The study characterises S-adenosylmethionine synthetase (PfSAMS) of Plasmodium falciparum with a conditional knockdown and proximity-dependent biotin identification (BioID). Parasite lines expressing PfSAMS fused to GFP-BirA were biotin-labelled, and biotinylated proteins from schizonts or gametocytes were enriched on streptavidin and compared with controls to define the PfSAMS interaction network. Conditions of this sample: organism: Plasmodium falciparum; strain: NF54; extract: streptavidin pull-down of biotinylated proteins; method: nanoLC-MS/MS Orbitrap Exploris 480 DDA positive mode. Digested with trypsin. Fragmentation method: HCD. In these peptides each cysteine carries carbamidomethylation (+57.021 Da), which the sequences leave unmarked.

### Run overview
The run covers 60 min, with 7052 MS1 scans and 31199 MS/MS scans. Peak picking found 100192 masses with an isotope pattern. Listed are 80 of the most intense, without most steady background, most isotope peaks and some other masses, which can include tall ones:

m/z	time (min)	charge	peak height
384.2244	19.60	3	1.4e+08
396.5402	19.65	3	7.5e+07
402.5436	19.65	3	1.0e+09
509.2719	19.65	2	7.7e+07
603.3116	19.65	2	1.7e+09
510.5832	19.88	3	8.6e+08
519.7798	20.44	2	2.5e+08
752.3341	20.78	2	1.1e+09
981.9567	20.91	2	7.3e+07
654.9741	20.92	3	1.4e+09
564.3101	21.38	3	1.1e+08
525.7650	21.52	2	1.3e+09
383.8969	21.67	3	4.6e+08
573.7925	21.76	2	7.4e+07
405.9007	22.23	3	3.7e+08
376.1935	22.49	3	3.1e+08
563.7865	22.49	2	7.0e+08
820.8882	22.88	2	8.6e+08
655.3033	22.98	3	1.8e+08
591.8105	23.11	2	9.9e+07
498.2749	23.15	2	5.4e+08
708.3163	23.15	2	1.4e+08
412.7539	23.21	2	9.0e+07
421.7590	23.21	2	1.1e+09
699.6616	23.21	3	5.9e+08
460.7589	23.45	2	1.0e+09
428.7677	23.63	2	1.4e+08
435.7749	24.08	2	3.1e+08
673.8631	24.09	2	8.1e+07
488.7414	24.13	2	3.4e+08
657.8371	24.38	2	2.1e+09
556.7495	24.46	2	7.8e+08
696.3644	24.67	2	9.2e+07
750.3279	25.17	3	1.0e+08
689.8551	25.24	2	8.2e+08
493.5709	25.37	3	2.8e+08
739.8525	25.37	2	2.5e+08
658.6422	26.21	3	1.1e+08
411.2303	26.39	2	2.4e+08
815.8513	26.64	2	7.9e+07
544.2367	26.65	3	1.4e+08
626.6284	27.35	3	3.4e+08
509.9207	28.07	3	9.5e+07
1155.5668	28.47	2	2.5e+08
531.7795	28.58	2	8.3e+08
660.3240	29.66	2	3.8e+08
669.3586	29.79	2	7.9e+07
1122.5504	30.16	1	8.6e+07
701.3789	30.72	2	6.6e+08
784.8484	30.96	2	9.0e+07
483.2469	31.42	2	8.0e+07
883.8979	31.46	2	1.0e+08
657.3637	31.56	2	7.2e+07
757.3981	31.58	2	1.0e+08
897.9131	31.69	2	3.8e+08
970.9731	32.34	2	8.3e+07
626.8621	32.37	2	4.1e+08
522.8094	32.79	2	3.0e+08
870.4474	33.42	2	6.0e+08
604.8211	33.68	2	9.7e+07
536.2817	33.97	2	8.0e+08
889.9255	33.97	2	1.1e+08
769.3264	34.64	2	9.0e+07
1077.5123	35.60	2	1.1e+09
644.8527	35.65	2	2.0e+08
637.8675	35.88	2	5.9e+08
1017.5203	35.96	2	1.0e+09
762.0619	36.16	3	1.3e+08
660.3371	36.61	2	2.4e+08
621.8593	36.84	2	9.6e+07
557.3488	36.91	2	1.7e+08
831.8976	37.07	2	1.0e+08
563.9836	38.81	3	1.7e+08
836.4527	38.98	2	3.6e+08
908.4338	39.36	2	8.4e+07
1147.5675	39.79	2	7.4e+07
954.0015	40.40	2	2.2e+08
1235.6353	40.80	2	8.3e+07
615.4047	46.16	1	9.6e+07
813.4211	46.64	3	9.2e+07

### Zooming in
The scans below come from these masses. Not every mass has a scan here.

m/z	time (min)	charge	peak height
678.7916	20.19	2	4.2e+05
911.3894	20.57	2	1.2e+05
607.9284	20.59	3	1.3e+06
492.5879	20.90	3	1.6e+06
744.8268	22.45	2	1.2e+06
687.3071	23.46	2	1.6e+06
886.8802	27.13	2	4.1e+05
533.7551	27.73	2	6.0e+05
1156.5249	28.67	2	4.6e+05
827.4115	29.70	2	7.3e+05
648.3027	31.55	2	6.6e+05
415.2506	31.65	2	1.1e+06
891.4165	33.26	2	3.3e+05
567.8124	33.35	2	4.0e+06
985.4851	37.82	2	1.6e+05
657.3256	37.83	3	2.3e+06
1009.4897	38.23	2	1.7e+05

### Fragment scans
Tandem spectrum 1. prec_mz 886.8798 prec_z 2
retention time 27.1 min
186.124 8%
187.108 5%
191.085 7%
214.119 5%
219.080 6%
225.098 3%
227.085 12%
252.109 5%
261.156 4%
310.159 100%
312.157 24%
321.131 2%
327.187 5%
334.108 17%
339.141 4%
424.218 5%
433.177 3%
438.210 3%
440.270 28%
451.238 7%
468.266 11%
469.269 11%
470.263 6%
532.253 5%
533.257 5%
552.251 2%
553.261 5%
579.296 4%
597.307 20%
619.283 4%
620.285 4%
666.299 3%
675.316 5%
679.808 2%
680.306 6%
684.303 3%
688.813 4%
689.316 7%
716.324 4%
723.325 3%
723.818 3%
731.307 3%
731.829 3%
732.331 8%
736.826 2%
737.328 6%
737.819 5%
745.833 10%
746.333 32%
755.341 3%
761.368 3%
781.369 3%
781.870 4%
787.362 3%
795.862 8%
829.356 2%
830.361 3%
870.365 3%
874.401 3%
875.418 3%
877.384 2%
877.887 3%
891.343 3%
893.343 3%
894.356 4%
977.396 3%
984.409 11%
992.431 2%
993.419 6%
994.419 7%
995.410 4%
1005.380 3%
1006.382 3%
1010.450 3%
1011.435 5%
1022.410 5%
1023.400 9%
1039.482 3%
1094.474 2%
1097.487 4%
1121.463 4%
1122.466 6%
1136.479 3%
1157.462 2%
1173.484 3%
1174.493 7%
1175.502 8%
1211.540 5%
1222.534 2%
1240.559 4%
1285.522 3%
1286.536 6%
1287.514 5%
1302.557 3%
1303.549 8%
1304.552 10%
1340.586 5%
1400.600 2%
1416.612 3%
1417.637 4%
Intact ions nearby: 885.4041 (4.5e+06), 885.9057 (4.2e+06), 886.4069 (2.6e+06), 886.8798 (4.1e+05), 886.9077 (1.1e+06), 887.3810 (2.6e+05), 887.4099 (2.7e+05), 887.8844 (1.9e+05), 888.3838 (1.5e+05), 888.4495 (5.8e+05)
Labelled peaks: y2 at 261.156, y3 at 424.218, y4 at 553.261, y5 at 684.303, y6 at 755.341, y7 at 870.365, y8 at 984.409, y9 at 1097.487, y10 at 1211.540, y11 at 1340.586, b2 at 219.080, b3 at 334.108, b4 at 433.177, y5-H2O at 666.299, y6-H2O at 737.328, a2 at 191.085
Likeliest peptide: SMDVENINDAMEYNK (0.90)

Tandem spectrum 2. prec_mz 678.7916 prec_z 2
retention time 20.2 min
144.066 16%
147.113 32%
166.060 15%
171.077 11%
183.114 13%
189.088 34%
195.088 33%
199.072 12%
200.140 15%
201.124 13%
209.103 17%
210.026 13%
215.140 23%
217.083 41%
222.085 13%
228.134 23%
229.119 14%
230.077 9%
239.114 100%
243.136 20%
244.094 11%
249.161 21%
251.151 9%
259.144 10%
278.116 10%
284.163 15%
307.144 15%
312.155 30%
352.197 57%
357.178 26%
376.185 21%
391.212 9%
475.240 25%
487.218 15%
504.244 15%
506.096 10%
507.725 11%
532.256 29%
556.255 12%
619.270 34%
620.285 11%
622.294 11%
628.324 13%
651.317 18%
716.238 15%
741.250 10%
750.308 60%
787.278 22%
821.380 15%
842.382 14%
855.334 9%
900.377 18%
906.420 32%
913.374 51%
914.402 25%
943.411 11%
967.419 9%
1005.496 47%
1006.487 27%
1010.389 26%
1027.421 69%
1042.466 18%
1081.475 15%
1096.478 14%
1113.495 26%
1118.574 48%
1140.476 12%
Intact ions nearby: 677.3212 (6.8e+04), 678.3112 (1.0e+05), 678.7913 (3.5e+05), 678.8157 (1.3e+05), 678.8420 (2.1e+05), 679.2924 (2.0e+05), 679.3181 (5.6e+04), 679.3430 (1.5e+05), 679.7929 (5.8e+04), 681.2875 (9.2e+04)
Labelled peaks: y1 at 147.113, y3 at 376.185, y4 at 504.244, y5 at 619.270, y6 at 750.308, y7 at 913.374, y8 at 1027.421, b2 at 217.083, y4-NH3 at 487.218, y8-NH3 at 1010.389, b2-H2O at 199.072, b3-H2O at 312.155, a2 at 189.088
Likeliest peptide: DTINYMDQNDK (0.99)
Probable second peptide in the scan: THIVCTLGPACK (2+, m/z 678.84): b2 at 239.114, y2 at 307.144, b3 at 352.197, y5 at 532.256, y8 at 906.420, y10 at 1118.574

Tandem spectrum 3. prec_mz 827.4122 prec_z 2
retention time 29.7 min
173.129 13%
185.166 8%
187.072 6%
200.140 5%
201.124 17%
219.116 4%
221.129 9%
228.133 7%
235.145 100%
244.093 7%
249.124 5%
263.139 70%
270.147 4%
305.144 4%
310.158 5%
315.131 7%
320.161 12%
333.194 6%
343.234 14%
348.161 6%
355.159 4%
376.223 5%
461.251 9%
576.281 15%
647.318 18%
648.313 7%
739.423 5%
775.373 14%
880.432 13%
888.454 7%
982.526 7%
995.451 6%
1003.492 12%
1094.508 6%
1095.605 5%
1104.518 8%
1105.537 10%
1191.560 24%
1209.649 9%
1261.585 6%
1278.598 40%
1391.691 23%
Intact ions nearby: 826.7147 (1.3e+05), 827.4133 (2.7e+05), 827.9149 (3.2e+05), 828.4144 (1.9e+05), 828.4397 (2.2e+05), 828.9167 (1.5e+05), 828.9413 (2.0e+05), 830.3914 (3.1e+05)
Labelled peaks: y2 at 333.194, y3 at 461.251, y4 at 576.281, y5 at 647.318, y6 at 775.373, y7 at 888.454, y8 at 1003.492, y9 at 1104.518, y10 at 1191.560, y11 at 1278.598, y12 at 1391.691, b2 at 263.139, b3 at 376.223, y11-NH3 at 1261.585, a2 at 235.145, int LS-CO at 173.129, int AD at 187.072, int LS at 201.124, int DQ at 244.093, int QAD at 315.131
Likeliest peptide: YVLSSTDLQADQWK (0.99)

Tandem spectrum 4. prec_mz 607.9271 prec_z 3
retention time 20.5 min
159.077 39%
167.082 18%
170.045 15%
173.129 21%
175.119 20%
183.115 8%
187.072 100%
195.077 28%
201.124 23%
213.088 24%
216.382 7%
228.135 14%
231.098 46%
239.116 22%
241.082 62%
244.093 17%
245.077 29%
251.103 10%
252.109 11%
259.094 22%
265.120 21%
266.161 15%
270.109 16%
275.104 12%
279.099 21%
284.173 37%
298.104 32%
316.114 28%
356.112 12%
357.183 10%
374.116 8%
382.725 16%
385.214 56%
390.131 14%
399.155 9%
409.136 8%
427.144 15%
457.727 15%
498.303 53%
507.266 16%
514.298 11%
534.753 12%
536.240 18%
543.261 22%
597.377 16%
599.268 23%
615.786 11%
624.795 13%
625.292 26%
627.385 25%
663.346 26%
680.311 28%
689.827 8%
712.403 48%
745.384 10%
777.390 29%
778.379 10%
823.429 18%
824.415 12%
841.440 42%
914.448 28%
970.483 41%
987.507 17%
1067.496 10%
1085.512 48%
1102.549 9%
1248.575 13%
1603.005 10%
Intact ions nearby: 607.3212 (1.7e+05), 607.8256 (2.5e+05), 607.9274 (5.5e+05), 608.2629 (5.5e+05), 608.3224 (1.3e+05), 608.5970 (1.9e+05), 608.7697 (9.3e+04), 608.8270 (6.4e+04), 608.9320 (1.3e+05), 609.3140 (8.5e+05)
Labelled peaks: y2 at 284.173, y3 at 385.214, y4 at 498.303, y5 at 597.377, y6 at 712.403, y7 at 841.440, y8 at 970.483, y9 at 1085.512, y9^2 at 543.261, y10 at 1248.575, y10^2 at 624.795, b2 at 259.094, b3 at 316.114, y2-H2O at 266.161, y7-H2O at 823.429, y7-NH3 at 824.415, y9-H2O at 1067.496, y9-NH3^2 at 534.753, y10-H2O^2 at 615.786, y11-H2O^2 at 680.311, b2-H2O at 241.082, b3-H2O at 298.104, b4-H2O at 427.144, a2 at 231.098, int EG-CO at 159.077, int EG at 187.072, int TH at 239.116, int DE at 245.077, int YD-CO at 251.103, int YD at 279.099
Likeliest peptide: EEGEEYDEEDVITHK (0.99)

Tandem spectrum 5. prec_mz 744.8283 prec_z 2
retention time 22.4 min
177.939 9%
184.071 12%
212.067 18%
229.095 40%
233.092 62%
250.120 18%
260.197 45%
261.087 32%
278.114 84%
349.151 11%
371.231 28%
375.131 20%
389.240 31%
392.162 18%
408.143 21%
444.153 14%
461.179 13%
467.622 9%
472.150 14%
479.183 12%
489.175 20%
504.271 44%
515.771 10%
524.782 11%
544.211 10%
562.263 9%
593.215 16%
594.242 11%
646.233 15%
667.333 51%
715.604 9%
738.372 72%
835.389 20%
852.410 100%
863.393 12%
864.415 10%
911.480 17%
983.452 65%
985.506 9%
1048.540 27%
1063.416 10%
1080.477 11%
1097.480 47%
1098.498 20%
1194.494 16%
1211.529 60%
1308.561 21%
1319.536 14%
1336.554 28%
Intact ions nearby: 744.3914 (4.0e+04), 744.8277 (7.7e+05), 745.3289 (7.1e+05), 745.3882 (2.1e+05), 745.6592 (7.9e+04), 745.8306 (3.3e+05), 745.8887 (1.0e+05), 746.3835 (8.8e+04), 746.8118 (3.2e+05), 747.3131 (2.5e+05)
Labelled peaks: y2 at 260.197, y3 at 389.240, y4 at 504.271, y5 at 667.333, y6 at 738.372, y7 at 852.410, y8 at 983.452, y9 at 1097.480, y10 at 1211.529, b2 at 278.114, b3 at 392.162, y3-H2O at 371.231, y7-NH3 at 835.389, y9-NH3 at 1080.477, y10-NH3 at 1194.494, y11-NH3 at 1308.561, b2-NH3 at 261.087, b3-NH3 at 375.131, b4-NH3 at 489.175, a2 at 250.120, int NN at 229.095, int NAY at 349.151, int YDE at 408.143
Likeliest peptide: YNNNMNAYDEIK (0.99)

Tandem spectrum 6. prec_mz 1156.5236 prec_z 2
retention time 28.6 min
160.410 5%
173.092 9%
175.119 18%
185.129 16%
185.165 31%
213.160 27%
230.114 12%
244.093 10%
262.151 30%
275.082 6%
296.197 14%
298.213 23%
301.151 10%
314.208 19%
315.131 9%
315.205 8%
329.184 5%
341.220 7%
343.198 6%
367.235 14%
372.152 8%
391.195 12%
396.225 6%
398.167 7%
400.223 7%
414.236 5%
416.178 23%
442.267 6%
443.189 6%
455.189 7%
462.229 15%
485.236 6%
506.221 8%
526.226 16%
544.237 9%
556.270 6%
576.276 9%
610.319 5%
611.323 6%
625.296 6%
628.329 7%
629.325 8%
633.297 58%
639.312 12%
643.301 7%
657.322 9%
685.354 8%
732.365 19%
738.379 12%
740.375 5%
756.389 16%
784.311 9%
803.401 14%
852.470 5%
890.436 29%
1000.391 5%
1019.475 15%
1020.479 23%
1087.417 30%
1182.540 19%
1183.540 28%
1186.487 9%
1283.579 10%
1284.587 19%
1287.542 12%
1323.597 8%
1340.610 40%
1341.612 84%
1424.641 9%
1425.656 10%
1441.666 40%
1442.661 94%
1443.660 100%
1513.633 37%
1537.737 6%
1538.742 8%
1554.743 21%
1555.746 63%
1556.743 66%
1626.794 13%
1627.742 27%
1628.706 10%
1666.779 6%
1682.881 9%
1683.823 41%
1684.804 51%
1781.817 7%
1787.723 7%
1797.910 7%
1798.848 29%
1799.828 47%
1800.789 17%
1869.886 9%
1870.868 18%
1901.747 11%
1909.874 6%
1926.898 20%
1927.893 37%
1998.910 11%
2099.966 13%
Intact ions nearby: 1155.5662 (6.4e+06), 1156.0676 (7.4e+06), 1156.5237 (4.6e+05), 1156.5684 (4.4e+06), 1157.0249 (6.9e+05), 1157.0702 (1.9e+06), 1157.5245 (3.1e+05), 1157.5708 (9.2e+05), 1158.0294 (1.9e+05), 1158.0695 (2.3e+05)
Labelled peaks: y1 at 175.119, y4 at 506.221, y6 at 784.311, y8 at 1000.391, y9 at 1087.417, y10 at 1186.487, y11 at 1287.542, y13 at 1513.633, y16 at 1901.747, b2 at 185.129, b3 at 298.213
Likeliest peptide: AILINCNPETVSTDYDESDR (0.90)

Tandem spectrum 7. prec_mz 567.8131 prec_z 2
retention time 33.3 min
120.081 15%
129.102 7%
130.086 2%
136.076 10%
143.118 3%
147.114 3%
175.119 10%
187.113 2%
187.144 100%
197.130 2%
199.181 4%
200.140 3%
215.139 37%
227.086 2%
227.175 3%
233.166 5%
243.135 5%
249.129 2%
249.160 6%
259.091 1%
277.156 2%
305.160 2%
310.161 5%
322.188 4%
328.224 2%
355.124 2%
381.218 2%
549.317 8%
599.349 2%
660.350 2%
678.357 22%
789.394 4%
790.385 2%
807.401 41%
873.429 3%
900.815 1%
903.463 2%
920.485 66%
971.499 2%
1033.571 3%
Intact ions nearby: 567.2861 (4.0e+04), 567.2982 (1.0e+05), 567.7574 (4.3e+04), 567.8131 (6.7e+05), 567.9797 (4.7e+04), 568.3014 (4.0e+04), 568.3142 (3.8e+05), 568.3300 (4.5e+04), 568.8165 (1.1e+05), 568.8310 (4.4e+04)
Labelled peaks: y1 at 175.119, y2 at 322.188, y4 at 549.317, y5 at 678.357, y6 at 807.401, y7 at 920.485, y8 at 1033.571, b2 at 215.139, b3 at 328.224, y2-NH3 at 305.160, y5-H2O at 660.350, y6-H2O at 789.394, y7-NH3 at 903.463, b2-H2O at 197.130, a2 at 187.144, int LL-CO at 199.181, int LL at 227.175, int LE at 243.135, int EE at 259.091, F immonium at 120.081
Likeliest peptide: TLLEENLFR (0.99)

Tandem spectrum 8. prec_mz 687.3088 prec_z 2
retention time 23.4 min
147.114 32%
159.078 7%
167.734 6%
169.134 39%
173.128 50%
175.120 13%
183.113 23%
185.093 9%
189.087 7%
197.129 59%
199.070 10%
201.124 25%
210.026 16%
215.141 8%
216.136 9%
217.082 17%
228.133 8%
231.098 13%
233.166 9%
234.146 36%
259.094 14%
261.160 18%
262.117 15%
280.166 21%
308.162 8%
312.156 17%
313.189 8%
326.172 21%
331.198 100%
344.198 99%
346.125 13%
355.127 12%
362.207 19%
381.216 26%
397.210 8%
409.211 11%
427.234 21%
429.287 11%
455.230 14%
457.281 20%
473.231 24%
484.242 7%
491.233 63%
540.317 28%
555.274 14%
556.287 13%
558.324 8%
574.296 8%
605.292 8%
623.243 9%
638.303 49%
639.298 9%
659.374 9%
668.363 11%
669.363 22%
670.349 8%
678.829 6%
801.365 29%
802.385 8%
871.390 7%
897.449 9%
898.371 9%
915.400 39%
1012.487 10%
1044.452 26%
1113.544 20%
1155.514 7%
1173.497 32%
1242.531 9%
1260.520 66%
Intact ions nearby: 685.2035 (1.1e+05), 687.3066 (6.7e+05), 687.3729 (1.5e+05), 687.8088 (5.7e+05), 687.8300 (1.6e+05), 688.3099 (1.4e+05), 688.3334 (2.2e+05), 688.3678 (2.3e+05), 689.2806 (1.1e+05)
Labelled peaks: y1 at 147.114, y2 at 234.146, y3 at 331.198, y4 at 491.233, y5 at 638.303, y6 at 801.365, y7 at 915.400, y8 at 1044.452, y9 at 1173.497, y10 at 1260.520, b2 at 201.124, y2-H2O at 216.136, y3-H2O at 313.189, y7-NH3 at 898.371, y10-H2O at 1242.531, b2-H2O at 183.113, b3-H2O at 312.156, a2 at 173.128, int PS at 185.093, int SE-CO at 189.087, int SE at 217.082, int EE-CO at 231.098, int EE at 259.094, int SEE at 346.125
Likeliest peptide: ISEENYFCPSK (0.99)

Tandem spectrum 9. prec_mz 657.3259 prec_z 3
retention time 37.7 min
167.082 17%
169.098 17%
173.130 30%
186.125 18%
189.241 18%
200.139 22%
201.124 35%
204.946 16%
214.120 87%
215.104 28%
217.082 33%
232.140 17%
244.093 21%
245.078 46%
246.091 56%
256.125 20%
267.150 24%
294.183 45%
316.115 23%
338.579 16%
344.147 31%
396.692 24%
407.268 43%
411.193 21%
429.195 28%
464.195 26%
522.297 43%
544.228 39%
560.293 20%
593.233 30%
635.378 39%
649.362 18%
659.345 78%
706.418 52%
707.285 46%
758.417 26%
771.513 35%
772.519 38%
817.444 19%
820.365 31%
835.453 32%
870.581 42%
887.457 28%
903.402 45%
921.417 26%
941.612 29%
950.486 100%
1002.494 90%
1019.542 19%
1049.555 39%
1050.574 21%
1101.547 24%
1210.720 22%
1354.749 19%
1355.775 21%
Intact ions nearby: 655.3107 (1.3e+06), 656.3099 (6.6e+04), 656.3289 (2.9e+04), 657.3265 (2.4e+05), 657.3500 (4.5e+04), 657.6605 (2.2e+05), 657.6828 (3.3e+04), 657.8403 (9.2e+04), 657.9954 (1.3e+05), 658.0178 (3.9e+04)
Labelled peaks: y2 at 294.183, y3 at 407.268, y4 at 522.297, y5 at 635.378, y6 at 706.418, y7 at 835.453, y8 at 950.486, y9 at 1049.555, b3 at 464.195, b4 at 593.233, b5 at 707.285, b6 at 820.365, b7 at 921.417, y7-H2O at 817.444, b7-H2O at 903.402, int DEA at 316.115, int VDE at 344.147
Likeliest peptide: YYHENLTVDEALDIFK (0.99)

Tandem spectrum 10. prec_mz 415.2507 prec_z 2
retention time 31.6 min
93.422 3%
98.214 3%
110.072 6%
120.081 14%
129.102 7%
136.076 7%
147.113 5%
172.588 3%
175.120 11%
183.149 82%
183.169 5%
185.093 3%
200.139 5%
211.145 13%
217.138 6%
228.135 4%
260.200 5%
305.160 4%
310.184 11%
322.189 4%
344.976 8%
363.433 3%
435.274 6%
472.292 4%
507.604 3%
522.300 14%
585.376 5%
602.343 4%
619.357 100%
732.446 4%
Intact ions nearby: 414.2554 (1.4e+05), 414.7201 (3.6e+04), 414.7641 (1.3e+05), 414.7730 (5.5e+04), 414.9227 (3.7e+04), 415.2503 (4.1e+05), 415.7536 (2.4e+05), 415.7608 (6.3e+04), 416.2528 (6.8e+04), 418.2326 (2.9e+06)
Labelled peaks: y1 at 175.120, y2 at 322.189, y3 at 435.274, y4 at 522.300, y5 at 619.357, y5^2 at 310.184, y6 at 732.446, b2 at 211.145, y2-NH3 at 305.160, a2 at 183.149, int PS at 185.093, F immonium at 120.081
Likeliest peptide: PIPSLFR (0.99)

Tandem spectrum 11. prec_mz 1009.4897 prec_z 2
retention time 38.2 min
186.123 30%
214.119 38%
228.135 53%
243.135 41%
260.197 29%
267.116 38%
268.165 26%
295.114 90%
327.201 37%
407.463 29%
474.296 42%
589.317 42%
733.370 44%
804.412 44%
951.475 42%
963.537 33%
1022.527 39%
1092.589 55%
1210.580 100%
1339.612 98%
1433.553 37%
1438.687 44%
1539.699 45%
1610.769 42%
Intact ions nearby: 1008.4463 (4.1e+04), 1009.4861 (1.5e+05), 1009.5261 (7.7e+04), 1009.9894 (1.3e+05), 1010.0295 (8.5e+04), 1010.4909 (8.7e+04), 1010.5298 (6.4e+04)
Labelled peaks: y2 at 260.197, y4 at 474.296, y5 at 589.317, y7 at 733.370, y8 at 804.412, y9 at 951.475, y10 at 1022.527, y12 at 1210.580, y13 at 1339.612, y14 at 1438.687, y16 at 1610.769, b2 at 295.114, a2 at 267.116
Likeliest peptide: YMIATVEGMAFAGSN[Deamidated]DVLK (0.98)

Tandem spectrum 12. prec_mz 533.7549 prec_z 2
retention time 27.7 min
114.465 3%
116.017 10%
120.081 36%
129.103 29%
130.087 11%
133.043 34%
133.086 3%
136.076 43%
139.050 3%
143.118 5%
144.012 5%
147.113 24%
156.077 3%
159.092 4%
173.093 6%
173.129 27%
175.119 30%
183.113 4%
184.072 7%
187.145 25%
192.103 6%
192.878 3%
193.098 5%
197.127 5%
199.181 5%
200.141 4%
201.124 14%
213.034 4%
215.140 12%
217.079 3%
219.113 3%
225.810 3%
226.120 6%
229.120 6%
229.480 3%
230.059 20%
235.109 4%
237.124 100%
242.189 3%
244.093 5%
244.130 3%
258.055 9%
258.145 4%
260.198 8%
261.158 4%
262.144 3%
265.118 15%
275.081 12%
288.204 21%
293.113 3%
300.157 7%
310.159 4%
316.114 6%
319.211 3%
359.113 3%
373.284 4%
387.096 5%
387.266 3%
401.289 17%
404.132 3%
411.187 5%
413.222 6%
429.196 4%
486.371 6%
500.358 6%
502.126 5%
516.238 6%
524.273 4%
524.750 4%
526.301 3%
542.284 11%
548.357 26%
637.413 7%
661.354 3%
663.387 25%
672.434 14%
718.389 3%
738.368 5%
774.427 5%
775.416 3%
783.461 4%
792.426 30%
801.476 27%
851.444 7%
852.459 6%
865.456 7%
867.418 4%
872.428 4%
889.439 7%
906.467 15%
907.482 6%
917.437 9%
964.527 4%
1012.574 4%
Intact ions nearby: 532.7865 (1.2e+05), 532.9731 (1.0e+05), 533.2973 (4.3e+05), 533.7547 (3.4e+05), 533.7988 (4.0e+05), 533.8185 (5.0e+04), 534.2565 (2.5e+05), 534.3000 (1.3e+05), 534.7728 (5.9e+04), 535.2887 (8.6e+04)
Labelled peaks: y1 at 175.119, y2 at 288.204, y3 at 401.289, y4 at 548.357, y5 at 663.387, y6 at 792.426, y7 at 906.467, b2 at 275.081, y7-NH3 at 889.439, b2-NH3 at 258.055, b3-NH3 at 387.096, b4-NH3 at 502.126, a1 at 133.043, precursor-H2O^2 at 524.750, F immonium at 120.081
Likeliest peptide: CNEDFLLR (0.99)

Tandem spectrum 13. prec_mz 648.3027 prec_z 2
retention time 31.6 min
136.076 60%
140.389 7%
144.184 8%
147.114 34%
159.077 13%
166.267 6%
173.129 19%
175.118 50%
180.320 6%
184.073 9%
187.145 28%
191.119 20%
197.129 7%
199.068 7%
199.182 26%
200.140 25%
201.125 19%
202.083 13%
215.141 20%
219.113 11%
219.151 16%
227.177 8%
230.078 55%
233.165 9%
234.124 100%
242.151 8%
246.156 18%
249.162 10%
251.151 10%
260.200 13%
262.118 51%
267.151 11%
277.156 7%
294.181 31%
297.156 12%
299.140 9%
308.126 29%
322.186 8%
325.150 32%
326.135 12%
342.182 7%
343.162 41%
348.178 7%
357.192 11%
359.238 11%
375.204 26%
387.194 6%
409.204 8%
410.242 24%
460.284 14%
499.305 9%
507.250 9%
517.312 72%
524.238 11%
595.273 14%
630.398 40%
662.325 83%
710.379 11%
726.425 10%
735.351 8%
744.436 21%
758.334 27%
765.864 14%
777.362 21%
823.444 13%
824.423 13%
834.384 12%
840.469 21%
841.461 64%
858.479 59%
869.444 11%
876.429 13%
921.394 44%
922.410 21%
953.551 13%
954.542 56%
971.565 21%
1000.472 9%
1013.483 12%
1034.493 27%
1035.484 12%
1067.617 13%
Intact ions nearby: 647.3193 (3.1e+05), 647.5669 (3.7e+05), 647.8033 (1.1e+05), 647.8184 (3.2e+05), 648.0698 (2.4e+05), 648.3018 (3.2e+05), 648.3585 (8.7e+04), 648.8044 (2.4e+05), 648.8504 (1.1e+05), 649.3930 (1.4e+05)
Labelled peaks: y1 at 147.114, y2 at 294.181, y3 at 409.204, y4 at 524.238, y5 at 595.273, y6 at 758.334, y7 at 921.394, y8 at 1034.493, b2 at 262.118, b3 at 375.204, y2-NH3 at 277.156, b3-H2O at 357.192, a2 at 234.124, Y immonium at 136.076
Likeliest peptide: NFIYYADDFK (0.99)

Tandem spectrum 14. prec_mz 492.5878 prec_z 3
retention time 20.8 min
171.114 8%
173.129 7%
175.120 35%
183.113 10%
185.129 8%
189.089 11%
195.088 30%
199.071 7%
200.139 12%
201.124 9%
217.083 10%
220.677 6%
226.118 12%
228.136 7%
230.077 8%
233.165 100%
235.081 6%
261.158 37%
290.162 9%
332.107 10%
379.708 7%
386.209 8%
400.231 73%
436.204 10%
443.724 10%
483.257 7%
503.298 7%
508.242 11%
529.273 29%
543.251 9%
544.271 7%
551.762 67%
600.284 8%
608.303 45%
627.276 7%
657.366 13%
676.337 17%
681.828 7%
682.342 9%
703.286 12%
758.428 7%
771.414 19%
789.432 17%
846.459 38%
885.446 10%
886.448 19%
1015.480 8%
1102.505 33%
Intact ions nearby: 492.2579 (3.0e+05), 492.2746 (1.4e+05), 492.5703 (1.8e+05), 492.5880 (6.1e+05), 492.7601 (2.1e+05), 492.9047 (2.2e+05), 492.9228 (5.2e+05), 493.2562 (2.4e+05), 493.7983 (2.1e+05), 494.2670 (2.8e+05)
Labelled peaks: y1 at 175.120, y3 at 400.231, y4 at 529.273, y5 at 657.366, y6 at 771.414, y6^2 at 386.209, y7 at 886.448, y7^2 at 443.724, y8 at 1015.480, y8^2 at 508.242, y9 at 1102.505, y9^2 at 551.762, y10^2 at 608.303, y11^2 at 681.828, b2 at 261.158, y9-NH3^2 at 543.251, a2 at 233.165, int IS-CO at 173.129, int IS-H2O at 183.113, int SE-CO at 189.089, int SE-H2O at 199.071, int IS at 201.124, int SE at 217.083, int PQ at 226.118, int DN at 230.077, int SED at 332.107, int KEPQ at 483.257
Likeliest peptide: LFISEDNKEPQR (0.99)

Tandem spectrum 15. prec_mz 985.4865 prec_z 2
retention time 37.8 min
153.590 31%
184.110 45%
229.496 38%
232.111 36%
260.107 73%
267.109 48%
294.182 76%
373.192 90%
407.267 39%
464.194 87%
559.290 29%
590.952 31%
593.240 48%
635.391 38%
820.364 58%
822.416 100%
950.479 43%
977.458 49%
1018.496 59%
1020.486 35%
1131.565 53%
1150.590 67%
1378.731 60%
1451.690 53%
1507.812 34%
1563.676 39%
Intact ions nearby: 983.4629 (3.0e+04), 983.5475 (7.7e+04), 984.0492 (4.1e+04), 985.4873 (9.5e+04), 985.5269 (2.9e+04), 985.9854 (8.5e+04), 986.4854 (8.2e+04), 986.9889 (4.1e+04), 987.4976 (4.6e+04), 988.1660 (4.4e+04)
The same neutral mass as scan 9, at another charge and at about the same time. Recurring here: scan 9's b3, b4, b6, y2, y3 and y8.
Labelled peaks: y2 at 294.182, y3 at 407.267, y8 at 950.479, y10 at 1150.590, y14^2 at 822.416, b3 at 464.194, b4 at 593.240, b6 at 820.364, b8 at 1020.486, b13 at 1563.676, int HE at 267.109
Likeliest peptide: YYHENLTVDEALDIFK (0.90)

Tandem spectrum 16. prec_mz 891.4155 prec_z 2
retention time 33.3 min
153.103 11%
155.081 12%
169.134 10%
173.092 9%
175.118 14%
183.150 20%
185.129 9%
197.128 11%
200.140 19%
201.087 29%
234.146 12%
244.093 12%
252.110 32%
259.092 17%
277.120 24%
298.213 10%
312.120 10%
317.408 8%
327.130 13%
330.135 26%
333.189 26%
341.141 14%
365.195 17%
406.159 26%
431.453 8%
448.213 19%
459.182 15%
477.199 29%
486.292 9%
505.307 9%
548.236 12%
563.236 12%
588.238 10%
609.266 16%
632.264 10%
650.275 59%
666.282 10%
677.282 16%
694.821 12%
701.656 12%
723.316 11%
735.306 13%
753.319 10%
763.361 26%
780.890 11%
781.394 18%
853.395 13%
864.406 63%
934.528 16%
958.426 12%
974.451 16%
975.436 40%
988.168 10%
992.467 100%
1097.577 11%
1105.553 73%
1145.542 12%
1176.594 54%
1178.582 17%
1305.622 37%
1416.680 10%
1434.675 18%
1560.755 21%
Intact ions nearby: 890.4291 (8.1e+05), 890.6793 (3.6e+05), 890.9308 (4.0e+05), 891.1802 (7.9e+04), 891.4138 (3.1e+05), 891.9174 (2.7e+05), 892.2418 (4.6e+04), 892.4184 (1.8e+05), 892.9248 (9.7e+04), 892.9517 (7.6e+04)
Labelled peaks: y1 at 175.118, y3 at 333.189, y4 at 448.213, y5 at 563.236, y6 at 650.275, y7 at 763.361, y8 at 864.406, y9 at 992.467, y10 at 1105.553, y11 at 1176.594, y12 at 1305.622, y13 at 1434.675, b2 at 201.087, b4 at 477.199, b6 at 677.282, y6-H2O at 632.264, y9-H2O at 974.451, y9-NH3 at 975.436, b5-H2O at 588.238, a2 at 173.092, int AI at 185.129, int EE at 259.092, int FE at 277.120, int FEE at 406.159
Likeliest peptide: EAFEEAIQTLSDDSAR (0.99)

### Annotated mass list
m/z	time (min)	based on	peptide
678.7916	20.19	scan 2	DTINYMDQNDK
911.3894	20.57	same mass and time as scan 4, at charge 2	EEGEEYDEEDVITHK
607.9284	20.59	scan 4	EEGEEYDEEDVITHK
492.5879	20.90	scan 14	LFISEDNKEPQR
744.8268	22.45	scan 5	YNNNMNAYDEIK
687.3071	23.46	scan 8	ISEENYFCPSK
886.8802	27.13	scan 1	SMDVENINDAMEYNK
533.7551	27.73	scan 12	CNEDFLLR
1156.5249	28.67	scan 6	AILINCNPETVSTDYDESDR
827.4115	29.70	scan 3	YVLSSTDLQADQWK
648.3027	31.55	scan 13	NFIYYADDFK
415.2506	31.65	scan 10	PIPSLFR
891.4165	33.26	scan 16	EAFEEAIQTLSDDSAR
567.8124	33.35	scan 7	TLLEENLFR
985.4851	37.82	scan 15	YYHENLTVDEALDIFK
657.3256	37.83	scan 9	YYHENLTVDEALDIFK
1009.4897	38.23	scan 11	YMIATVEGMAFAGSN[Deamidated]DVLK